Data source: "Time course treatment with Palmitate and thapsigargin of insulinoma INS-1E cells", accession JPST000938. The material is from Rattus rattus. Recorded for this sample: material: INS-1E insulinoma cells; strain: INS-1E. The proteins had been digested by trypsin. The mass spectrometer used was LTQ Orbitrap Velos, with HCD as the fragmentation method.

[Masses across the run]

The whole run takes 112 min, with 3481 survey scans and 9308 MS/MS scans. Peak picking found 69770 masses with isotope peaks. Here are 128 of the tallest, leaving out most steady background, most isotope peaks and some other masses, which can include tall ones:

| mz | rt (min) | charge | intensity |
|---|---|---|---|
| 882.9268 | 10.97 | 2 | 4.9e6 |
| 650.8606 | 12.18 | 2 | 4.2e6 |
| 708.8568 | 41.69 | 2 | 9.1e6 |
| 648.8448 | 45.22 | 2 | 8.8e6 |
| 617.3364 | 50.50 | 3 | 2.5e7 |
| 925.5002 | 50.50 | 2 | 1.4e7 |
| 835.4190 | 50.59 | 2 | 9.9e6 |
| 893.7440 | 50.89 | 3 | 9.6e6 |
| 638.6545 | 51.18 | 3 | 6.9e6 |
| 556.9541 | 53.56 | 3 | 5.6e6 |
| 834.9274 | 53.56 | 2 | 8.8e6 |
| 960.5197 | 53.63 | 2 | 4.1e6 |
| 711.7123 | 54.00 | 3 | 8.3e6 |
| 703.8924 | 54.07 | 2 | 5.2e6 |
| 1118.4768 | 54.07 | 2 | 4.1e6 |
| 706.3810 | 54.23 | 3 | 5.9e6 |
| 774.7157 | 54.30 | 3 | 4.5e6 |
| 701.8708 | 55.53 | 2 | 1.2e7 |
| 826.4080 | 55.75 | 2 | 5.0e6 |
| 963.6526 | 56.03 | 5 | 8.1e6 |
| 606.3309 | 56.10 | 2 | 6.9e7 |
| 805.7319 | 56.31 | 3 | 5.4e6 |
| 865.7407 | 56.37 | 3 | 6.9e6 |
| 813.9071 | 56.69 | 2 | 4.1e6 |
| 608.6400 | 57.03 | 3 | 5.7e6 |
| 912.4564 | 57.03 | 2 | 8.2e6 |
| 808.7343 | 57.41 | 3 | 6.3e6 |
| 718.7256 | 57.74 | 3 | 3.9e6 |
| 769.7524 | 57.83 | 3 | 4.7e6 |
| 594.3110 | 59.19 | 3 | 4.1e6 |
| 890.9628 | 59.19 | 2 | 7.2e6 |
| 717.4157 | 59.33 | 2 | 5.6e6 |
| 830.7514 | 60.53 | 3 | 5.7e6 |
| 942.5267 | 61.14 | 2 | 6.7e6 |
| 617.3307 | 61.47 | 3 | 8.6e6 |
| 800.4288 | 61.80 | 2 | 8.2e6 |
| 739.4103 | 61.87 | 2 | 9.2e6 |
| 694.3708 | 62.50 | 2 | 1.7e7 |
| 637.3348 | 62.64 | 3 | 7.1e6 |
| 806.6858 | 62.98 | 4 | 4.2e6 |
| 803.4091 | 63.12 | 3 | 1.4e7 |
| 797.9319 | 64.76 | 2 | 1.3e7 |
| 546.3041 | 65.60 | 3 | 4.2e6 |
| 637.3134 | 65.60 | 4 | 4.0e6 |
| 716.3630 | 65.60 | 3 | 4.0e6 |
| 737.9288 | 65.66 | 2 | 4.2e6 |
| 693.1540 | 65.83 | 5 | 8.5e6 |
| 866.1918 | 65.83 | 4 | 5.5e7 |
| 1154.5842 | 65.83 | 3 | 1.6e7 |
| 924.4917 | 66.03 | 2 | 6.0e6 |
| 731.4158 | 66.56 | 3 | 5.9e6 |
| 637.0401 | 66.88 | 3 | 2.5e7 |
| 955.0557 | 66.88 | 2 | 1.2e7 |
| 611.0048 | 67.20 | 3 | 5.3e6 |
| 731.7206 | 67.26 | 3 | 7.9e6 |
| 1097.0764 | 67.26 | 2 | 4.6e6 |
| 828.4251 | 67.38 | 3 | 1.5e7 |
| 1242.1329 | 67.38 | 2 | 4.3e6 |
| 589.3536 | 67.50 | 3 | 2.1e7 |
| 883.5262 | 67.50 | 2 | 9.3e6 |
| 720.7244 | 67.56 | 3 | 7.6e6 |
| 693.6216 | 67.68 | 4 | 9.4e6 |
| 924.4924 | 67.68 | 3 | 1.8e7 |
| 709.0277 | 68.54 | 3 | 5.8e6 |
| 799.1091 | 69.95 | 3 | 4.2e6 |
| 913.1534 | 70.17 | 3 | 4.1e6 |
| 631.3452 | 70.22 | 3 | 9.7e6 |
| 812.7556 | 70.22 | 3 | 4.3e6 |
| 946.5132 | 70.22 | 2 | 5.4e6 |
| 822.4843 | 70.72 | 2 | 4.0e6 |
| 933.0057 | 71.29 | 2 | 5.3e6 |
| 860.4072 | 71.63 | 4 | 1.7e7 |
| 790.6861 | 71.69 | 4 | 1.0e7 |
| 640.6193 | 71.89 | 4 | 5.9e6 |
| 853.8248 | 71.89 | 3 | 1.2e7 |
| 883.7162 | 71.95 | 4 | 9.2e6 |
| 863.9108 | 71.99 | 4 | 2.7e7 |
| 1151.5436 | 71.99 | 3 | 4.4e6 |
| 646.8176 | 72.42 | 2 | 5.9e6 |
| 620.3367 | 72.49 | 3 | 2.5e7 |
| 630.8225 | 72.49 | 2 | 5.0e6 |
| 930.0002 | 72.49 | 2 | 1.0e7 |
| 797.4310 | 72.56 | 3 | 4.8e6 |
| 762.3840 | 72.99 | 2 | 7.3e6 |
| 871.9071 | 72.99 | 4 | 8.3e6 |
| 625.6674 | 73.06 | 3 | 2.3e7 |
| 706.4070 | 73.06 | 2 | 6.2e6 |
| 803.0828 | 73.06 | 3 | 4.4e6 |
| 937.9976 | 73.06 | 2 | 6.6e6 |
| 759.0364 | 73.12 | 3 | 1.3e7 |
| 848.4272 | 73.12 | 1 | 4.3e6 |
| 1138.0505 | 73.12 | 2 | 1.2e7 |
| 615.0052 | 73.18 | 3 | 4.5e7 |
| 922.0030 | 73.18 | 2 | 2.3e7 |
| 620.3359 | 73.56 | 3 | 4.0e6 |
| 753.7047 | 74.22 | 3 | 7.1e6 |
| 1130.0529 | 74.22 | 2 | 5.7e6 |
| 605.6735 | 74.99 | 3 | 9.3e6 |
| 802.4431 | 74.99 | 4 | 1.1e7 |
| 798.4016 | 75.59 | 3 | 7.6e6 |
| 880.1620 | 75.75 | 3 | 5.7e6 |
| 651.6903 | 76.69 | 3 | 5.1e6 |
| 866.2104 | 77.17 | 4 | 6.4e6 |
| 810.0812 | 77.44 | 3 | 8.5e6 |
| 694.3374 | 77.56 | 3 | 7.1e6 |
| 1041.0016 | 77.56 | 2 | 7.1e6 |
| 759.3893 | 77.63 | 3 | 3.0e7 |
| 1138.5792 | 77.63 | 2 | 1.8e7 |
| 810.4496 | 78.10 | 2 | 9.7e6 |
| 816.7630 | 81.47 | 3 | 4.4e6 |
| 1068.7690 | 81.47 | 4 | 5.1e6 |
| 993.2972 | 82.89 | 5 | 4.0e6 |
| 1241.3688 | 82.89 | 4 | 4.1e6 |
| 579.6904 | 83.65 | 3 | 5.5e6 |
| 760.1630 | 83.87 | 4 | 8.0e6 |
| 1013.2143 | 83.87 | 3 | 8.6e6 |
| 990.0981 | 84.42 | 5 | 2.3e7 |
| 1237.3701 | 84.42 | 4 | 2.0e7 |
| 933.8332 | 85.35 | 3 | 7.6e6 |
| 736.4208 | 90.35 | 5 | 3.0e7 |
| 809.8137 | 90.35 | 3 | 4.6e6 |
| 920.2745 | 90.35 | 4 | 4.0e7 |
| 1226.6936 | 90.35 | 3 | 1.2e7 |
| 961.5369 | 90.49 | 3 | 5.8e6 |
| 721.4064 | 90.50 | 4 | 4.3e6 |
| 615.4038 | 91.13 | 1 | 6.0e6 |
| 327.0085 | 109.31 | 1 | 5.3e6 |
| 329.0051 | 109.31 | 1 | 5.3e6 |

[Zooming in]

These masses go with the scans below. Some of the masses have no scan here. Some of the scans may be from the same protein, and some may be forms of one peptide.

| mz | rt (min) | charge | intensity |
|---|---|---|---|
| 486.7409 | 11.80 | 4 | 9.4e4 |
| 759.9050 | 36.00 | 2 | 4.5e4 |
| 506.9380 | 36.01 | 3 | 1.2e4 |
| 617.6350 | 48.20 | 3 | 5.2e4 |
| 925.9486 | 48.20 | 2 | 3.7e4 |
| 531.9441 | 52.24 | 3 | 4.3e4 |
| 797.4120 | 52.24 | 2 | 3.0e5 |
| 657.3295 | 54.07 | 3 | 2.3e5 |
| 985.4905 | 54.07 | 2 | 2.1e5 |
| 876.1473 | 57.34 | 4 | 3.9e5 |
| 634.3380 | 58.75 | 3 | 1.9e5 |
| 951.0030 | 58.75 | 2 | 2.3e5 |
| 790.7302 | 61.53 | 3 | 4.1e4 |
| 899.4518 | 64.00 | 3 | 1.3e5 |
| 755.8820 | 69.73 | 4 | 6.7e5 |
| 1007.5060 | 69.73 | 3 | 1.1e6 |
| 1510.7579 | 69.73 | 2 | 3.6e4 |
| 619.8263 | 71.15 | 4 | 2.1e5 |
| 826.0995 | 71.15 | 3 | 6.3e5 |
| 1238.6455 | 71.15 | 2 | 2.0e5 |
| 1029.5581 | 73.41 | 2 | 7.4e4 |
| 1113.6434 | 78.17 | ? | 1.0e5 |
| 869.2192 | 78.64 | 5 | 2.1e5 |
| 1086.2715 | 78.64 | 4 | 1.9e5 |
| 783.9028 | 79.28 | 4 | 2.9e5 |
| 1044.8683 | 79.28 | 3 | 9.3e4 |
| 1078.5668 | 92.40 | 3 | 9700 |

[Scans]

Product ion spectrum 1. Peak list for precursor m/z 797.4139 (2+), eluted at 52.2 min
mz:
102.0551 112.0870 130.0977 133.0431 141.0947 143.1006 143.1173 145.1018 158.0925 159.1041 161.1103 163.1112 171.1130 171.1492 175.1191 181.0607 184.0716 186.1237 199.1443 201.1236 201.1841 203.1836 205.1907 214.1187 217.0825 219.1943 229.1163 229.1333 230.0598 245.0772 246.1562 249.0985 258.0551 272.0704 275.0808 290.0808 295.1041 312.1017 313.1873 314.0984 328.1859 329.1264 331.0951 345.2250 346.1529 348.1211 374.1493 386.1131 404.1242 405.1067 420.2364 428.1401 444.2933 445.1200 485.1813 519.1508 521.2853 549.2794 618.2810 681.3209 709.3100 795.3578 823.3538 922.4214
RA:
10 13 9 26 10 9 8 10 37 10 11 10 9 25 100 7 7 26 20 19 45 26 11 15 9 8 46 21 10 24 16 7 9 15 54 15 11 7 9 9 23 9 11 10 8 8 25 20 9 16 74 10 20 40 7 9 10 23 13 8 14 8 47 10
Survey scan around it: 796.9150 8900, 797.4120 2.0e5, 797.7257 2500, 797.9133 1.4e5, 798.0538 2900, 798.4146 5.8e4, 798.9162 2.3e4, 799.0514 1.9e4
Peak labels:
y1 +R: 175.1191
y2 +A: 246.1562
y3 +V: 345.2250
y4 +V: 444.2933
b1 +[+304.2054]-D: 420.2364
b2 +E: 549.2794
b3 +C[+57.0215]: 709.3100
b4 +N: 823.3538
b5 +V: 922.4214
y1-NH3: 158.0925
y2-NH3: 229.1333
a2: 521.2853
a3: 681.3209
a4: 795.3578
NVV internal: 313.1873
VVE internal: 328.1859
C[+57.0215]NV internal: 374.1493
EC[+57.0215]N-H2O internal: 386.1131
EC[+57.0215]N internal: 404.1242
Imm-E: 102.0551
Imm-R-NH3: 112.0870
Imm-C(cam): 133.0431
Match: [+304.2054]-DEC[+57.0215]NVVEVVAR (very strong)
Protein: Nucleoplasmin-3 (Npm3, D3ZYK9, Rattus norvegicus)

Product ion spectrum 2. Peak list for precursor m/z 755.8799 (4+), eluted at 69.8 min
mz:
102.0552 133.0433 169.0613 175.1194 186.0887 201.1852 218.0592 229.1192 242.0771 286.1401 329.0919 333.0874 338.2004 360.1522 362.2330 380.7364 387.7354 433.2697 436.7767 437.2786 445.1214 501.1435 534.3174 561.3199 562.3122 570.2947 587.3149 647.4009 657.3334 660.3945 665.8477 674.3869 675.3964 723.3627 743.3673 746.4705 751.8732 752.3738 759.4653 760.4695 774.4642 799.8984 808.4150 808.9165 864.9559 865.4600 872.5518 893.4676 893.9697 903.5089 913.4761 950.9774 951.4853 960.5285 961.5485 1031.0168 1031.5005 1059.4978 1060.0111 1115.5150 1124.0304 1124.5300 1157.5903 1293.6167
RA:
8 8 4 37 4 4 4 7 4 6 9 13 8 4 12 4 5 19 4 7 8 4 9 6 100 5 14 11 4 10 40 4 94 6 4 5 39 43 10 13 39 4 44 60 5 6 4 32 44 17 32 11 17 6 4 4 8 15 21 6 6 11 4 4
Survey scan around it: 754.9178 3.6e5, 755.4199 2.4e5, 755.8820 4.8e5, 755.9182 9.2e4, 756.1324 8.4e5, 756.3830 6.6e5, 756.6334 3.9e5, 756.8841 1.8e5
Peak labels:
y1 +R: 175.1194
y5: 587.3149
y8 +PTQ: 913.4761
y11++ +NFR: 665.8477
y12++ +D: 723.3627
y13++ +G: 751.8732
y14++ +L: 808.4150
y15++ +I: 864.9559
y16++ +G: 893.4676
y17++ +D: 950.9774
y19++ +GC[+57.0215]: 1059.4978
y20++ +E: 1124.0304
b1 +[+304.2054]-G: 362.2330
b2 +A: 433.2697
b3 +E: 562.3122
b4 +L: 675.3964
b5 +V: 774.4642
b6 +E: 903.5089
b7 +G: 960.5285
y3-NH3: 360.1522
y5-NH3: 570.2947
y11-NH3++: 657.3334
y13-NH3++: 743.3673
y14-NH3++: 799.8984
y20-NH3++: 1115.5150
a3: 534.3174
a4: 647.4009
a5: 746.4705
GC[+57.0215] internal: 218.0592
VE internal: 229.1192
VEG internal: 286.1401
GC[+57.0215]D internal: 333.0874
Imm-E: 102.0552
Imm-C(cam): 133.0433
y13++ M+1: 752.3738
y14++ M+1: 808.9165
y15++ M+1: 865.4600
y16++ M+1: 893.9697
y17++ M+1: 951.4853
y19++ M+1: 1060.0111
y20++ M+1: 1124.5300
Match: [+304.2054]-GAELVEGC[+57.0215]DGILGDNFRPTQPLSDR (very strong)
Protein: Carbonic anhydrase-related protein (Ca8, Q5PPN4, Rattus norvegicus)

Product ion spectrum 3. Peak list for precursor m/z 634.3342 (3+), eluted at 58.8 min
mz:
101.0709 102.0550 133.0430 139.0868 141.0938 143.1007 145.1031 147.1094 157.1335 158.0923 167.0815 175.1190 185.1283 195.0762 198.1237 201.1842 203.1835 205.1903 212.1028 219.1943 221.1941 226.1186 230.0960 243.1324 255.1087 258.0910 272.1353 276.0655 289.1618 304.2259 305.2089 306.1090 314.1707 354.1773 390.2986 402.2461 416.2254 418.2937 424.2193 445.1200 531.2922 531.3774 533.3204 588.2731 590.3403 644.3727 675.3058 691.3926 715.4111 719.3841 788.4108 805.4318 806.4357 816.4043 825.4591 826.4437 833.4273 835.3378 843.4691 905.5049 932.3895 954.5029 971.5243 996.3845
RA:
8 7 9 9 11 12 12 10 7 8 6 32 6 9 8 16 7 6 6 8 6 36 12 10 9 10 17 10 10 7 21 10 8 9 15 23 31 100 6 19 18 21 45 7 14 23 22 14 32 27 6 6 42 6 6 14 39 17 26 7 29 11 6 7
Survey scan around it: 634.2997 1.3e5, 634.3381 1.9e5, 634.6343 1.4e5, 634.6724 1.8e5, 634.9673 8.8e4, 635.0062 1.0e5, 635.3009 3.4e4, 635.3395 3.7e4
Peak labels:
y1 +R: 175.1190
y2 +N: 289.1618
y3 +I: 402.2461
y4 +E: 531.2922
y5 +L: 644.3727
y6 +A: 715.4111
y7 +Q: 843.4691
y8 +Q: 971.5243
b1 +[+304.2054]-L: 418.2937
b2 +D: 533.3204
b3 +G: 590.3403
b4 +E: 719.3841
b5 +N: 833.4273
y1-NH3: 158.0923
y2-NH3: 272.1353
y5-NH3++: 314.1707
y7-H2O: 825.4591
y7-NH3: 826.4437
y8-NH3: 954.5029
b5-NH3: 816.4043
a1: 390.2986
a4: 691.3926
a5: 805.4318
AL-CO internal: 157.1335
AL internal: 185.1283
PQ-CO internal: 198.1237
NP internal: 212.1028
PQ internal: 226.1186
LE internal: 243.1324
PQQ internal: 354.1773
Imm-Q: 101.0709
Imm-E: 102.0550
intact tag: 305.2089
Match: [+304.2054]-LDGENPQQALEINR (strong)
Protein: Myosin XVB (Myo15b, D3ZUF0, Rattus norvegicus)

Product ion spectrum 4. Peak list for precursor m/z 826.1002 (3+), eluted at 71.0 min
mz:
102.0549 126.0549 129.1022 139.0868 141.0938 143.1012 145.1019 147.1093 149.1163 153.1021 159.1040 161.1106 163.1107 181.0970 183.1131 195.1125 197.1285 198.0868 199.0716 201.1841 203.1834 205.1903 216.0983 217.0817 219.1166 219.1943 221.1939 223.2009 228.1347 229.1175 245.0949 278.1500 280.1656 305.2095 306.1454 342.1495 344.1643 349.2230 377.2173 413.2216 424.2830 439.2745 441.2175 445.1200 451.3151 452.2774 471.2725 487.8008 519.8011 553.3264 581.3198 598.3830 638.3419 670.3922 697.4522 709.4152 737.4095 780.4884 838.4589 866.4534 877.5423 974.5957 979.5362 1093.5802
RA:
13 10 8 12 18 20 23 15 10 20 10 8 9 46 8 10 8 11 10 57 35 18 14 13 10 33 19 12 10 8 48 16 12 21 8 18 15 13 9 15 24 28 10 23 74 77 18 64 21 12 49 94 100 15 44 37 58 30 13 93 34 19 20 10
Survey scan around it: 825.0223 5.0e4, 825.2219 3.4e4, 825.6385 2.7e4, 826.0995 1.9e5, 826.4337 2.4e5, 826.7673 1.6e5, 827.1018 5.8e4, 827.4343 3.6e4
Peak labels:
y1 +K[+304.2054]: 451.3151
y2 +F: 598.3830
y3 +V: 697.4522
y5++ +PM[+15.9949]: 471.2725
y6++ +P: 519.8011
b1 +[+304.2054]-F: 452.2774
b2 +E: 581.3198
b3 +G: 638.3419
b4 +V: 737.4095
b5 +E: 866.4534
b6 +L: 979.5362
b7 +N: 1093.5802
y4-CH4SO: 780.4884
y5-CH4SO: 877.5423
y5-CH4SO++: 439.2745
y6-CH4SO: 974.5957
y6-CH4SO++: 487.8008
a1: 424.2830
a2: 553.3264
a4: 709.4152
a5: 838.4589
PP internal: 195.1125
NT-H2O internal: 198.0868
TD-H2O internal: 199.0716
NT internal: 216.0983
TD internal: 217.0817
LN internal: 228.1347
VE internal: 229.1175
PM[+15.9949] internal: 245.0949
PPM[+15.9949] internal: 342.1495
PM[+15.9949]V internal: 344.1643
PPM[+15.9949]V internal: 441.2175
Imm-E: 102.0549
intact tag: 305.2095
Match: [+304.2054]-FEGVELNTDEPPM[+15.9949]VFK[+304.2054] (very strong)
Protein: Ubiquitin carboxyl-terminal hydrolase (Usp14, Q5U2N2, Rattus norvegicus)

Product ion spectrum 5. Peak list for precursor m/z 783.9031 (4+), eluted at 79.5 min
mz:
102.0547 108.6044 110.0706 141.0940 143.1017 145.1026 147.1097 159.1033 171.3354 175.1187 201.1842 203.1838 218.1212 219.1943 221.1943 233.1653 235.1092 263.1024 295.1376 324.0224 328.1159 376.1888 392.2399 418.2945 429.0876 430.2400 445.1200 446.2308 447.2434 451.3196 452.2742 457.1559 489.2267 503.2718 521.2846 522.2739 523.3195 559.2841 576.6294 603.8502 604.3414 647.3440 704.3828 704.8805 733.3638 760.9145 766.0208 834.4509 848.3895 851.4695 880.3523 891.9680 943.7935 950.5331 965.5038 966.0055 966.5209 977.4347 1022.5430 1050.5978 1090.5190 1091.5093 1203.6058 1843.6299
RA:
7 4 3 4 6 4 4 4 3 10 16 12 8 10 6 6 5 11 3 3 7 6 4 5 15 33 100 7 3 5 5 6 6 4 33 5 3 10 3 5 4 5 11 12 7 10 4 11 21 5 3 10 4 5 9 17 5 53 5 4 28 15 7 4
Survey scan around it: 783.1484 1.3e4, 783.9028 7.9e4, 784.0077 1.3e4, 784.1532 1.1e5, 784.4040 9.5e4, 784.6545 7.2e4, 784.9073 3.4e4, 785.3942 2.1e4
Peak labels:
y1 +R: 175.1187
y4 +PTG: 430.2400
y5 +E: 559.2841
y8++ +SQK[+304.2054]: 603.8502
y9++ +S: 647.3440
y10++ +N: 704.3828
y11++ +L: 760.9145
y12++ +F: 834.4509
y13++ +D: 891.9680
y14++ +F: 965.5038
b1 +[+304.2054]-S: 392.2399
b2 +E: 521.2846
b4 +PD: 733.3638
b5 +D: 848.3895
b6 +E: 977.4347
b7 +L: 1090.5190
b8 +L: 1203.6058
b2-H2O: 503.2718
FD-CO internal: 235.1092
FD internal: 263.1024
PDD internal: 328.1159
LFD internal: 376.1888
EPDD internal: 457.1559
Imm-E: 102.0547
y8++ M+1: 604.3414
y10++ M+1: 704.8805
y14++ M+1: 966.0055
y14++ M+2: 966.5209
b7 M+1: 1091.5093
Match: [+304.2054]-SEPDDELLFDFLNSSQK[+304.2054]EPTGR (very strong)
Protein: Golgin subfamily A member 5 (Golga5, Q3ZU82, Rattus norvegicus)

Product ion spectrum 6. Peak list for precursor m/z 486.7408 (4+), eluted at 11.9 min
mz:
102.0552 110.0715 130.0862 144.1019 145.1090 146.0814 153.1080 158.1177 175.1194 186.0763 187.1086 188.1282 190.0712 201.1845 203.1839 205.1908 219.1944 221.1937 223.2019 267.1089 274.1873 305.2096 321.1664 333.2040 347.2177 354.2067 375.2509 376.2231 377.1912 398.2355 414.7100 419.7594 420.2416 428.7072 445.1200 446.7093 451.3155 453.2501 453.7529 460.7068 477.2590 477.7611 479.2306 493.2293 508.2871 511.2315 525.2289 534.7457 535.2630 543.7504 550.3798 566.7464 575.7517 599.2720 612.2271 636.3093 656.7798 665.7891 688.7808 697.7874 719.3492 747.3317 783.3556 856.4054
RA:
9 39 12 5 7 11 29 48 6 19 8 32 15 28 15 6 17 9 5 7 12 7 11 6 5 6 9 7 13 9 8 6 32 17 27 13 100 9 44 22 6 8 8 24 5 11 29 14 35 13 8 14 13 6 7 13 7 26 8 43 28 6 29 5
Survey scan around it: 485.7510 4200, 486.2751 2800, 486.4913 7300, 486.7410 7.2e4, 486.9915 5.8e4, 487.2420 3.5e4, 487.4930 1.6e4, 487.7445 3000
Peak labels:
y1 +K[+304.2054]: 451.3155
y2 +V: 550.3798
y3++ +D: 333.2040
b1 +[+304.2054]-D: 420.2416
b2 +D: 535.2630
b3 +T: 636.3093
b4 +M[+15.9949]: 783.3556
b5++ +H: 460.7068
b6++ +E: 525.2289
b7++ +T: 575.7517
b9++ +ED: 697.7874
b10++ +V: 747.3317
b4-CH4SO: 719.3492
b5-CH4SO: 856.4054
b7-H2O++: 566.7464
b9-H2O++: 688.7808
Imm-E: 102.0552
Imm-H: 110.0715
intact tag: 305.2096
Match: [+304.2054]-DDTM[+15.9949]HETEDVK[+304.2054] (very strong)
Protein: Cytochrome b-c1 complex subunit 7 (Uqcrb, K3W4V0, Rattus norvegicus)

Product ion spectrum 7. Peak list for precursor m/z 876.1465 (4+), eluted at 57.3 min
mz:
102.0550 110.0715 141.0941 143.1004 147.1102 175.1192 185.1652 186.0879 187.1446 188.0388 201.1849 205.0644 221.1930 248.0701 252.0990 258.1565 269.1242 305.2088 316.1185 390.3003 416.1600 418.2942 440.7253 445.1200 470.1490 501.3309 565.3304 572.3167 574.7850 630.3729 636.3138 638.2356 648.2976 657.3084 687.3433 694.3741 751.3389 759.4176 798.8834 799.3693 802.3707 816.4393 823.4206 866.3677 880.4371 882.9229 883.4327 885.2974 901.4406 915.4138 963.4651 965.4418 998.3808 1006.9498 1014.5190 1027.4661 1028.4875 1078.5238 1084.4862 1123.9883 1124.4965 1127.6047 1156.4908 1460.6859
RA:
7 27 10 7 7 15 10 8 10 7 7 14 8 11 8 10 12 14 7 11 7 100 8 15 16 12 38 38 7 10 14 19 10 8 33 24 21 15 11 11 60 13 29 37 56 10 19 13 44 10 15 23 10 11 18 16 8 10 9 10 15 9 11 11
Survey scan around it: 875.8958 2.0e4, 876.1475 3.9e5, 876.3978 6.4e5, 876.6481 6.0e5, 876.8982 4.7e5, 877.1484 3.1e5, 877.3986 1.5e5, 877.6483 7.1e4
Peak labels:
y1 +R: 175.1192
y5: 636.3138
y6 +D: 751.3389
y7 +D: 866.3677
y8 +V: 965.4418
y9 +L: 1078.5238
b1 +[+304.2054]-I: 418.2942
b6: 1027.4661
b7 +G: 1084.4862
y2-CH4SO: 258.1565
y5-CH4SO: 572.3167
y6-CH4SO: 687.3433
y7-CH4SO: 802.3707
y8-CH4SO: 901.4406
y9-CH4SO: 1014.5190
y10-CH4SO: 1127.6047
a1: 390.3003
EEG internal: 316.1185
SC[+57.0215]PA internal: 416.1600
HGC[+57.0215]D internal: 470.1490
PAHGC[+57.0215]D internal: 638.2356
Imm-E: 102.0550
Imm-H: 110.0715
intact tag: 305.2088
Match: [+304.2054]-IM[+31.9898]EEGMGQTISC[+57.0215]PAHGC[+57.0215]DILVDDNTVM[+15.9949]R (very weak) / [+304.2054]-IMEEGM[+31.9898]GQTISC[+57.0215]PAHGC[+57.0215]DILVDDNTVM[+15.9949]R (very weak)
The site of the modification is ambiguous.
Protein: RBR-type E3 ubiquitin transferase (Arih1, A0A8I5ZSJ6, Rattus norvegicus), if the peptide is right

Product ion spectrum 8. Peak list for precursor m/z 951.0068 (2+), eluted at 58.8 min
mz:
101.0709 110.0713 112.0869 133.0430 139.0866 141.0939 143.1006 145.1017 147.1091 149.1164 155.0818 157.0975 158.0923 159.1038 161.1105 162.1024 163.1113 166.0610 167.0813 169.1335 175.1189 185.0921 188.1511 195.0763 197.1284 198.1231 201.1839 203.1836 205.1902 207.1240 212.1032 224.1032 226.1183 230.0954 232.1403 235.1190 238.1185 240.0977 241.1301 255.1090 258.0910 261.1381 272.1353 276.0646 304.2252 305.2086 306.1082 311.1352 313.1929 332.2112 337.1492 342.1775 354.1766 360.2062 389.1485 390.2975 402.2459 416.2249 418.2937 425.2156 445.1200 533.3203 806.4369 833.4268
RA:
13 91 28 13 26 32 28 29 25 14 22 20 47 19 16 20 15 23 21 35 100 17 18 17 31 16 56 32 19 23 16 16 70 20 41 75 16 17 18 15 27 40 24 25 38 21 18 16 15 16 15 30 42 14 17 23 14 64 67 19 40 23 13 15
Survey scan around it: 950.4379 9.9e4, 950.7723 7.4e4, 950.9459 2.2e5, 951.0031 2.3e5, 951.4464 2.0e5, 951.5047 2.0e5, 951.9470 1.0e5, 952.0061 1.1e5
Same neutral mass as scan 3, at another charge and at about the same time. Recurring here: that scan's b1, b2, b5, y1 and y3.
Peak labels:
y1 +R: 175.1189
y3 +IN: 402.2459
b1 +[+304.2054]-L: 418.2937
b2 +D: 533.3203
b5 +GEN: 833.4268
y1-NH3: 158.0923
y2-NH3: 272.1353
a1: 390.2975
Imm-Q: 101.0709
Imm-R-NH3: 112.0869
intact tag: 305.2086
Match: [+304.2054]-LDGENPQQALEINR (strong)
Protein: Myosin XVB (Myo15b, D3ZUF0, Rattus norvegicus)

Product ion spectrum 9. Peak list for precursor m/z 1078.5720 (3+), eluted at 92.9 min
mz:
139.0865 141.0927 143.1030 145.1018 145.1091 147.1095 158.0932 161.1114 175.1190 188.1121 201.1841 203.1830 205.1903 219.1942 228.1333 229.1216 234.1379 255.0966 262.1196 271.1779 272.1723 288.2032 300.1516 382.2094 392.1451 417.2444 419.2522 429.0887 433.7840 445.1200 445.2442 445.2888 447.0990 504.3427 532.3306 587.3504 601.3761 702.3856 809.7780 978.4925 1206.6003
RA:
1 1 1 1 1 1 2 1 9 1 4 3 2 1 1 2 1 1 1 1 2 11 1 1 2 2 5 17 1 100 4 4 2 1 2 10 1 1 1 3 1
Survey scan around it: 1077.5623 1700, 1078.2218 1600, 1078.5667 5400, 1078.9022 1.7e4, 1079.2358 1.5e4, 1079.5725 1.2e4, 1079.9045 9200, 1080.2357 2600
Peak labels: no ion series assigned
Match: unassigned

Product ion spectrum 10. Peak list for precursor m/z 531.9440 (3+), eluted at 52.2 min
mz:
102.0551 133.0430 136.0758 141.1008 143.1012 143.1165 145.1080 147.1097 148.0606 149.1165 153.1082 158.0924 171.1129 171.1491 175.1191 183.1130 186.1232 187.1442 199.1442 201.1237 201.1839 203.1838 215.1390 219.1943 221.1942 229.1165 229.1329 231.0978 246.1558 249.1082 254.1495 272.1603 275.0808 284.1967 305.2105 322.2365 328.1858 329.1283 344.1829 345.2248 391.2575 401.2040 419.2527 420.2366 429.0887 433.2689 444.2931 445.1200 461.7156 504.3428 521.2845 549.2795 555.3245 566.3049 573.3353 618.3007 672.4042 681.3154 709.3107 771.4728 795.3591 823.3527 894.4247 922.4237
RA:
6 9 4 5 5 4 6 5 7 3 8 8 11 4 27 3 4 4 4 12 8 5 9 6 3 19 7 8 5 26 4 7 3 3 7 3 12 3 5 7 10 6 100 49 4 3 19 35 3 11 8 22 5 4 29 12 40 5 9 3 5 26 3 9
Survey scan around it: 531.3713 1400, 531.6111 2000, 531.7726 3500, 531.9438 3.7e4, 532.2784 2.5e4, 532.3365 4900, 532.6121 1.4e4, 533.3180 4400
The same neutral mass as scan 1, in a different charge state and at about the same time. Recurring here: that scan's b2, b3, b4, b5, y1, y2, y3 and y4.
Peak labels:
y1 +R: 175.1191
y2 +A: 246.1558
y3 +V: 345.2248
y4 +V: 444.2931
y5 +E: 573.3353
y6 +V: 672.4042
y7 +V: 771.4728
b1 +[+304.2054]-D: 420.2366
b2 +E: 549.2795
b3 +C[+57.0215]: 709.3107
b4 +N: 823.3527
b5 +V: 922.4237
y1-NH3: 158.0924
y5-H2O: 555.3245
a2: 521.2845
a3: 681.3154
a4: 795.3591
a5: 894.4247
VA-CO internal: 143.1165
VA internal: 171.1129
VV-CO internal: 171.1491
VV internal: 199.1442
VE-CO internal: 201.1237
VE internal: 229.1165
C[+57.0215]N internal: 275.0808
VVE internal: 328.1858
Imm-E: 102.0551
Imm-C(cam): 133.0430
intact tag: 305.2105
Match: [+304.2054]-DEC[+57.0215]NVVEVVAR (very strong)
Protein: Nucleoplasmin-3 (Npm3, D3ZYK9, Rattus norvegicus)

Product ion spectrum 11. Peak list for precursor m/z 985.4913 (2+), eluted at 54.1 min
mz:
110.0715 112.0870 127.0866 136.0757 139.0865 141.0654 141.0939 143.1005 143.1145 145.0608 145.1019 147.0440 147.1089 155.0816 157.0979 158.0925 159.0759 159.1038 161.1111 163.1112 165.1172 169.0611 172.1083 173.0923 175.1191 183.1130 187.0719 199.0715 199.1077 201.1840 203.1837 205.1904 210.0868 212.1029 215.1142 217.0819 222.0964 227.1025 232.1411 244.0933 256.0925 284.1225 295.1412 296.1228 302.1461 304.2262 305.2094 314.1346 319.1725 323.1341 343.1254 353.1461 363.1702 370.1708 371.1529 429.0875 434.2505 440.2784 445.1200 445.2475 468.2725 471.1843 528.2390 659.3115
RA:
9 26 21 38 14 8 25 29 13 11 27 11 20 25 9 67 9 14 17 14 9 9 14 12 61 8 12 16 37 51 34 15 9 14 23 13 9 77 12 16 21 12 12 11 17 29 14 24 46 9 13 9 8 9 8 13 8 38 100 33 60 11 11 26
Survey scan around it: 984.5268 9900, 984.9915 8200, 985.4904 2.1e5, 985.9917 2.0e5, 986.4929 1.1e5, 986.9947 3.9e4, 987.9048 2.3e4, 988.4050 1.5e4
Peak labels:
y1 +R: 175.1191
y2 +G: 232.1411
y3 +S: 319.1725
y7: 659.3115
b1 +[+304.2054]-Y: 468.2725
y1-NH3: 158.0925
y2-NH3: 215.1142
y3-NH3: 302.1461
y5-NH3: 528.2390
a1: 440.2784
GGP internal: 212.1029
DAG internal: 244.0933
GPE internal: 284.1225
PES-H2O internal: 296.1228
PES internal: 314.1346
GPES internal: 371.1529
Imm-R-NH3: 112.0870
Imm-Y: 136.0757
intact tag: 305.2094
Match: [+304.2054]-YLSGTDAGLEGGPESGR (strong)
Protein: BUD13 homolog (Bud13, Q4QQU1, Rattus norvegicus)

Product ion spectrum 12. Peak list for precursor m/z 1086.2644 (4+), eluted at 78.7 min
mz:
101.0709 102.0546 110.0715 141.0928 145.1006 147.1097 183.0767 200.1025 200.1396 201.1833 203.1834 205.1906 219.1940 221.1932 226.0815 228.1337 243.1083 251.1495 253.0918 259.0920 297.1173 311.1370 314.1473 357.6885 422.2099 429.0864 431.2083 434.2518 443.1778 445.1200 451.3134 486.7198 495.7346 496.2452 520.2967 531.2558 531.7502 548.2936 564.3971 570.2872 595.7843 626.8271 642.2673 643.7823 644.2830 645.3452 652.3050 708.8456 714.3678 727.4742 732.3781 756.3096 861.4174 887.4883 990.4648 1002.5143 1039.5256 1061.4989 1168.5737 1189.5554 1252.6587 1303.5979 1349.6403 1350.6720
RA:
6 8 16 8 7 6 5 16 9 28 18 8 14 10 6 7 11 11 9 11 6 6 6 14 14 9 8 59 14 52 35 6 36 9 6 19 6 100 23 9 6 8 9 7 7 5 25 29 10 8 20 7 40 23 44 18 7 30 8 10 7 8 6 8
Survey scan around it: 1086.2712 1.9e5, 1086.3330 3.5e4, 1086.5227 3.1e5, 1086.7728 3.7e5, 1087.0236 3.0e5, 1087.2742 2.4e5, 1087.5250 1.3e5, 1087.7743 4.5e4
Peak labels:
y1 +K[+304.2054]: 451.3134
y2 +L: 564.3971
y4 +C[+57.0215]Y: 887.4883
y5 +D: 1002.5143
y6++ +H: 570.2872
y7 +L: 1252.6587
y7++: 626.8271
y19++: 1349.6403
b1 +[+304.2054]-E: 434.2518
b2 +N: 548.2936
b3 +P: 645.3452
b4 +S: 732.3781
b5 +E: 861.4174
b6 +E: 990.4648
b7 +A: 1061.4989
b8 +Q: 1189.5554
b9 +N: 1303.5979
b4-H2O: 714.3678
a2: 520.2967
AQ internal: 200.1025
NL-CO internal: 200.1396
NL internal: 228.1337
QN internal: 243.1083
LH internal: 251.1495
HD internal: 253.0918
EE internal: 259.0920
AQN internal: 314.1473
PSEE internal: 443.1778
PSEEAQ internal: 642.2673
Imm-Q: 101.0709
Imm-E: 102.0546
Imm-H: 110.0715
Match: [+304.2054]-ENPSEEAQNLVEFTDEEGYGRYLDLHDC[+57.0215]YLK[+304.2054] (strong)
Protein: Splicing factor 3a, subunit 3 (Sf3a3, Q4KLI7, Rattus norvegicus)

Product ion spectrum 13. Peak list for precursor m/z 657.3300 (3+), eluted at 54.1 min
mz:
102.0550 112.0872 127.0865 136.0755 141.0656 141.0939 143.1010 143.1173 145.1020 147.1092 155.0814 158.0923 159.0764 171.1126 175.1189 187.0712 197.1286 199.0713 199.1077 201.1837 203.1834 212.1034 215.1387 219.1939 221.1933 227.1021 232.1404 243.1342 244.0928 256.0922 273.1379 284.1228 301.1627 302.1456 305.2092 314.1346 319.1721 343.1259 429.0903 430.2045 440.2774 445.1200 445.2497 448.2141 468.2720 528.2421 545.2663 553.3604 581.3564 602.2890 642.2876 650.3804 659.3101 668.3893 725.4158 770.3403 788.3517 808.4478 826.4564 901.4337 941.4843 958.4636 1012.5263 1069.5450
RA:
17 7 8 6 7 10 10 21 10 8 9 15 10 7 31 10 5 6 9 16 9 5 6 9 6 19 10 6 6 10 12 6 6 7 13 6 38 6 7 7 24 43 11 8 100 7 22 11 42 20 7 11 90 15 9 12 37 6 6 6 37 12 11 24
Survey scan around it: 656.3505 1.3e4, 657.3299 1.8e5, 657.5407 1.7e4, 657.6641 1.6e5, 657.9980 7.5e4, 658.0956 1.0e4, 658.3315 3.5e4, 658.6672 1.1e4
Same neutral mass as scan 11, at another charge and at about the same time. The peaks in common include that scan's b1, y1, y2, y3 and y7.
Peak labels:
y1 +R: 175.1189
y2 +G: 232.1404
y3 +S: 319.1721
y4 +E: 448.2141
y5 +P: 545.2663
y5++: 273.1379
y6 +G: 602.2890
y7 +G: 659.3101
y8 +E: 788.3517
y9 +L: 901.4337
y10 +G: 958.4636
b1 +[+304.2054]-Y: 468.2720
b2 +L: 581.3564
b3 +S: 668.3893
b4 +G: 725.4158
b5 +T: 826.4564
b6 +D: 941.4843
b7 +A: 1012.5263
b8 +G: 1069.5450
y1-NH3: 158.0923
y3-H2O: 301.1627
y3-NH3: 302.1456
y4-H2O: 430.2045
y5-NH3: 528.2421
y7-NH3: 642.2876
y8-H2O: 770.3403
b3-H2O: 650.3804
b5-H2O: 808.4478
a1: 440.2774
a2: 553.3604
GP-CO internal: 127.0865
GT-H2O internal: 141.0656
GL-CO internal: 143.1173
GP internal: 155.0814
GT internal: 159.0764
GL internal: 171.1126
DA internal: 187.0712
PE-CO internal: 199.1077
GGP internal: 212.1034
LE-CO internal: 215.1387
PE internal: 227.1021
LE internal: 243.1342
DAG internal: 244.0928
GPE internal: 284.1228
PES internal: 314.1346
Imm-E: 102.0550
Imm-R-NH3: 112.0872
Imm-Y: 136.0755
intact tag: 305.2092
Match: [+304.2054]-YLSGTDAGLEGGPESGR (very strong)
Protein: BUD13 homolog (Bud13, Q4QQU1, Rattus norvegicus)

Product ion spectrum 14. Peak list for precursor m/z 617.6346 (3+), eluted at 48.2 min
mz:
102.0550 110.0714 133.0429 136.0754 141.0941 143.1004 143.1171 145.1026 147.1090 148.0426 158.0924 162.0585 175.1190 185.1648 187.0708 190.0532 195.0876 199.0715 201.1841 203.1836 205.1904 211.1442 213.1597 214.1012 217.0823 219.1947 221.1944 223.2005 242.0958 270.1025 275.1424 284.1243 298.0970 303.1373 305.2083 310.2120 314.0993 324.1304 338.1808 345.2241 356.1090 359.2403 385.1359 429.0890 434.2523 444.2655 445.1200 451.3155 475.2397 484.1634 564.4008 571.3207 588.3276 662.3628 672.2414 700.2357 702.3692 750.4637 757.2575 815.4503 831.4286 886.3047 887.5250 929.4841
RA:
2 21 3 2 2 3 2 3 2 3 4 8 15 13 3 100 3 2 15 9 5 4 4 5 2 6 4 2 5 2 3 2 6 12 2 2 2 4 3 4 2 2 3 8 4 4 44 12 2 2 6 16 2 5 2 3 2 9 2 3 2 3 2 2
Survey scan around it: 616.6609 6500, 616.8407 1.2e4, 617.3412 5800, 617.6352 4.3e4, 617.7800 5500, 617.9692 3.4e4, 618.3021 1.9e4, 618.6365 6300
Peak labels:
y1 +K[+304.2054]: 451.3155
y2 +I: 564.4008
y4 +GE: 750.4637
y5 +H: 887.5250
y5++: 444.2655
y12++: 831.4286
b1 +[+42.0106]-M[+15.9949]: 190.0532
b2 +I: 303.1373
a1: 162.0585
a2: 275.1424
IV-CO internal: 185.1648
AD internal: 187.0708
HG internal: 195.0876
SE-H2O internal: 199.0715
IV internal: 213.1597
SE internal: 217.0823
C[+57.0215]H-CO internal: 270.1025
C[+57.0215]H internal: 298.0970
HGE internal: 324.1304
EC[+57.0215]HG internal: 484.1634
Imm-E: 102.0550
Imm-H: 110.0714
Imm-C(cam): 133.0429
intact tag: 305.2083
Match: [+42.0106]-M[+15.9949]IVADSEC[+57.0215]HGEIK[+304.2054] (very strong)
Protein: RCG31441 (Sesn2, A0A8I5Y865, Rattus norvegicus)

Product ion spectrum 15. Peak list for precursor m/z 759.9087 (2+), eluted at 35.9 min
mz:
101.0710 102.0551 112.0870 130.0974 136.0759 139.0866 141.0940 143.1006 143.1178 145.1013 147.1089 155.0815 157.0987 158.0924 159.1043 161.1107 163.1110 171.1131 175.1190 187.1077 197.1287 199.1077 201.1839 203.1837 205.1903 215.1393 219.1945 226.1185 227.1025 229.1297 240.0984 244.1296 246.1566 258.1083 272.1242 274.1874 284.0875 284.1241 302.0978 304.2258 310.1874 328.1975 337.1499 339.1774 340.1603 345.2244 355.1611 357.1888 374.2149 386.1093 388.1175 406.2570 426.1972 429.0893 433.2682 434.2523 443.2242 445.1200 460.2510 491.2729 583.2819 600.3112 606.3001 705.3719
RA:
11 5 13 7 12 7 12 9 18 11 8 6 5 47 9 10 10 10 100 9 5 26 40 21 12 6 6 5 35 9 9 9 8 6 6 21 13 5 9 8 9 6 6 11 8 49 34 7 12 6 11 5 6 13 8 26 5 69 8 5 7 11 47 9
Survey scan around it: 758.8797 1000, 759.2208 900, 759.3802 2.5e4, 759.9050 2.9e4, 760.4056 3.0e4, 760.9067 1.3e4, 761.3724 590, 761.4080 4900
Peak labels:
y1 +R: 175.1190
y2 +A: 246.1566
y3 +Q: 374.2149
y5 +PE: 600.3112
b1 +[+304.2054]-E: 434.2523
b2 +G: 491.2729
b3 +D: 606.3001
b4 +V: 705.3719
y1-NH3: 158.0924
y2-NH3: 229.1297
y3-NH3: 357.1888
y5-NH3: 583.2819
a1: 406.2570
GDV internal: 272.1242
PEQ-H2O internal: 337.1499
PEQ internal: 355.1611
PEQA internal: 426.1972
Imm-Q: 101.0710
Imm-E: 102.0551
Imm-R-NH3: 112.0870
Match: [+304.2054]-EGDVLTPEQAR (very strong)
Protein: Ribosome assembly factor mrt4 (Mrto4, A6ITL7, Rattus norvegicus)

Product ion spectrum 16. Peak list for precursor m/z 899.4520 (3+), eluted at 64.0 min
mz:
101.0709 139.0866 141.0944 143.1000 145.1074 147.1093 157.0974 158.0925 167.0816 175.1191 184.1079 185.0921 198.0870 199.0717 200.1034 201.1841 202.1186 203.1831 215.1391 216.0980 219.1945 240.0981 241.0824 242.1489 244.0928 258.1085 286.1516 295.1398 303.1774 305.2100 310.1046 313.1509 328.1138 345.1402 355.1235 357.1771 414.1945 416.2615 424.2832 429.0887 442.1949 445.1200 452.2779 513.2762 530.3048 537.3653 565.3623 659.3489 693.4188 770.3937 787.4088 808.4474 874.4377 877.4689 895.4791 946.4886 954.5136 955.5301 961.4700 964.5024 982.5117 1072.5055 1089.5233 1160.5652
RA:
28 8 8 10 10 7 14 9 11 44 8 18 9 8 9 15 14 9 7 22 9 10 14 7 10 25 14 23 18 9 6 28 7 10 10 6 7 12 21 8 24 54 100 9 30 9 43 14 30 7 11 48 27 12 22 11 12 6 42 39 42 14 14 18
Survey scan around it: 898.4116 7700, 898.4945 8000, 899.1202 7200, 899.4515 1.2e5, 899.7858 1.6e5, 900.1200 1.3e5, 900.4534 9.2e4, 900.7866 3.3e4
Peak labels:
y1 +R: 175.1191
y2 +Q: 303.1774
y3 +L: 416.2615
y4 +N: 530.3048
y5 +E: 659.3489
y6 +Q: 787.4088
y7 +S: 874.4377
y8 +S: 961.4700
y9 +Q: 1089.5233
y10 +A: 1160.5652
b1 +[+304.2054]-F: 452.2779
b2 +L: 565.3623
b3 +Q: 693.4188
b4 +D: 808.4474
b5 +S: 895.4791
b6 +S: 982.5117
y1-NH3: 158.0925
y2-NH3: 286.1516
y4-NH3: 513.2762
y9-NH3: 1072.5055
b5-H2O: 877.4689
b6-H2O: 964.5024
a1: 424.2832
a2: 537.3653
a6: 954.5136
SP-CO internal: 157.0974
SP-H2O internal: 167.0816
SP internal: 185.0921
SQ-H2O internal: 198.0870
AQ internal: 200.1034
SQ internal: 216.0980
QE-H2O internal: 240.0981
LQ internal: 242.1489
QD internal: 244.0928
QE internal: 258.1085
PSQ-H2O internal: 295.1398
PSQ internal: 313.1509
SQE internal: 345.1402
LQD internal: 357.1771
PSQE internal: 442.1949
Imm-Q: 101.0709
intact tag: 305.2100
a6 M+1: 955.5301
Match: [+304.2054]-FLQDSSPSQELAQSSQENLQR (very strong)
Protein: Myosin XVB (Myo15b, D3ZUF0, Rattus norvegicus)

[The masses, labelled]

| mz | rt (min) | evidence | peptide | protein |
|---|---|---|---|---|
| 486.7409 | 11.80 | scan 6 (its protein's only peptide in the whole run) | [+304.2054]-DDTM[+15.9949]HETEDVK[+304.2054] | Uqcrb (rests on one peptide) |
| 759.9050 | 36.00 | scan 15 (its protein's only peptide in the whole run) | [+304.2054]-EGDVLTPEQAR | Mrto4 (rests on one peptide) |
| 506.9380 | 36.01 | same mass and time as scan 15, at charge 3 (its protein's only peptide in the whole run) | [+304.2054]-EGDVLTPEQAR | Mrto4 (rests on one peptide) |
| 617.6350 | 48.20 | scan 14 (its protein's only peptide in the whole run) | [+42.0106]-M[+15.9949]IVADSEC[+57.0215]HGEIK[+304.2054] | Sesn2 (rests on one peptide) |
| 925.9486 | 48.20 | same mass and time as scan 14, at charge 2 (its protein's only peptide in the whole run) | [+42.0106]-M[+15.9949]IVADSEC[+57.0215]HGEIK[+304.2054] | Sesn2 (rests on one peptide) |
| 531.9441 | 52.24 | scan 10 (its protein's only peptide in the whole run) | [+304.2054]-DEC[+57.0215]NVVEVVAR | Npm3 (rests on one peptide) |
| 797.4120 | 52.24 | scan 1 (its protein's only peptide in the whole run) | [+304.2054]-DEC[+57.0215]NVVEVVAR | Npm3 (rests on one peptide) |
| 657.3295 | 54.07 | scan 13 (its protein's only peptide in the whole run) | [+304.2054]-YLSGTDAGLEGGPESGR | Bud13 (rests on one peptide) |
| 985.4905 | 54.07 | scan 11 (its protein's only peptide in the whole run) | [+304.2054]-YLSGTDAGLEGGPESGR | Bud13 (rests on one peptide) |
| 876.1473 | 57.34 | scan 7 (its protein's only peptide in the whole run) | [+304.2054]-IM[+31.9898]EEGMGQTISC[+57.0215]PAHGC[+57.0215]DILVDDNTVM[+15.9949]R (only a guess) | Arih1, if the peptide is right (rests on one peptide) |
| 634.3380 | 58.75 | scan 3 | [+304.2054]-LDGENPQQALEINR | Myo15b |
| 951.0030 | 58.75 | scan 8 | [+304.2054]-LDGENPQQALEINR | Myo15b |
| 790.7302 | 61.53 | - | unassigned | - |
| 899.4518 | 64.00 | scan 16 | [+304.2054]-FLQDSSPSQELAQSSQENLQR | Myo15b |
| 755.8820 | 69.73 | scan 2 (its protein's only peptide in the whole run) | [+304.2054]-GAELVEGC[+57.0215]DGILGDNFRPTQPLSDR | Ca8 (rests on one peptide) |
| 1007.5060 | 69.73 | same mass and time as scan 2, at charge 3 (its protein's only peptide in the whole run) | [+304.2054]-GAELVEGC[+57.0215]DGILGDNFRPTQPLSDR | Ca8 (rests on one peptide) |
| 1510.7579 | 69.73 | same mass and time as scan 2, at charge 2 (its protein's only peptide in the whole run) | [+304.2054]-GAELVEGC[+57.0215]DGILGDNFRPTQPLSDR | Ca8 (rests on one peptide) |
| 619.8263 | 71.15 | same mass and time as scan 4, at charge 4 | [+304.2054]-FEGVELNTDEPPM[+15.9949]VFK[+304.2054] | Usp14 |
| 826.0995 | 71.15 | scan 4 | [+304.2054]-FEGVELNTDEPPM[+15.9949]VFK[+304.2054] | Usp14 |
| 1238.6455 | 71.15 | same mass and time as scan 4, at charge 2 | [+304.2054]-FEGVELNTDEPPM[+15.9949]VFK[+304.2054] | Usp14 |
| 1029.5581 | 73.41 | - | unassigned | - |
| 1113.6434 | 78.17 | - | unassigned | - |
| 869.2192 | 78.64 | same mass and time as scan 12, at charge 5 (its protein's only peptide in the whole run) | [+304.2054]-ENPSEEAQNLVEFTDEEGYGRYLDLHDC[+57.0215]YLK[+304.2054] | Sf3a3 (rests on one peptide) |
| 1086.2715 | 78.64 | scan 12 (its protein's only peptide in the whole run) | [+304.2054]-ENPSEEAQNLVEFTDEEGYGRYLDLHDC[+57.0215]YLK[+304.2054] | Sf3a3 (rests on one peptide) |
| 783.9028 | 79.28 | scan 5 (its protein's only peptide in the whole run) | [+304.2054]-SEPDDELLFDFLNSSQK[+304.2054]EPTGR | Golga5 (rests on one peptide) |
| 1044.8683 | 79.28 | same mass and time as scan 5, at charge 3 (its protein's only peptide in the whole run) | [+304.2054]-SEPDDELLFDFLNSSQK[+304.2054]EPTGR | Golga5 (rests on one peptide) |
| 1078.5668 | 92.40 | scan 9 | unassigned | - |

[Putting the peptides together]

- Scans 3, 8 and 16: 2 peptides of Myosin XVB (Myo15b, D3ZUF0, Rattus norvegicus). These scans cover residues 1547-1560 and 2728-2748 of its 3072 residues.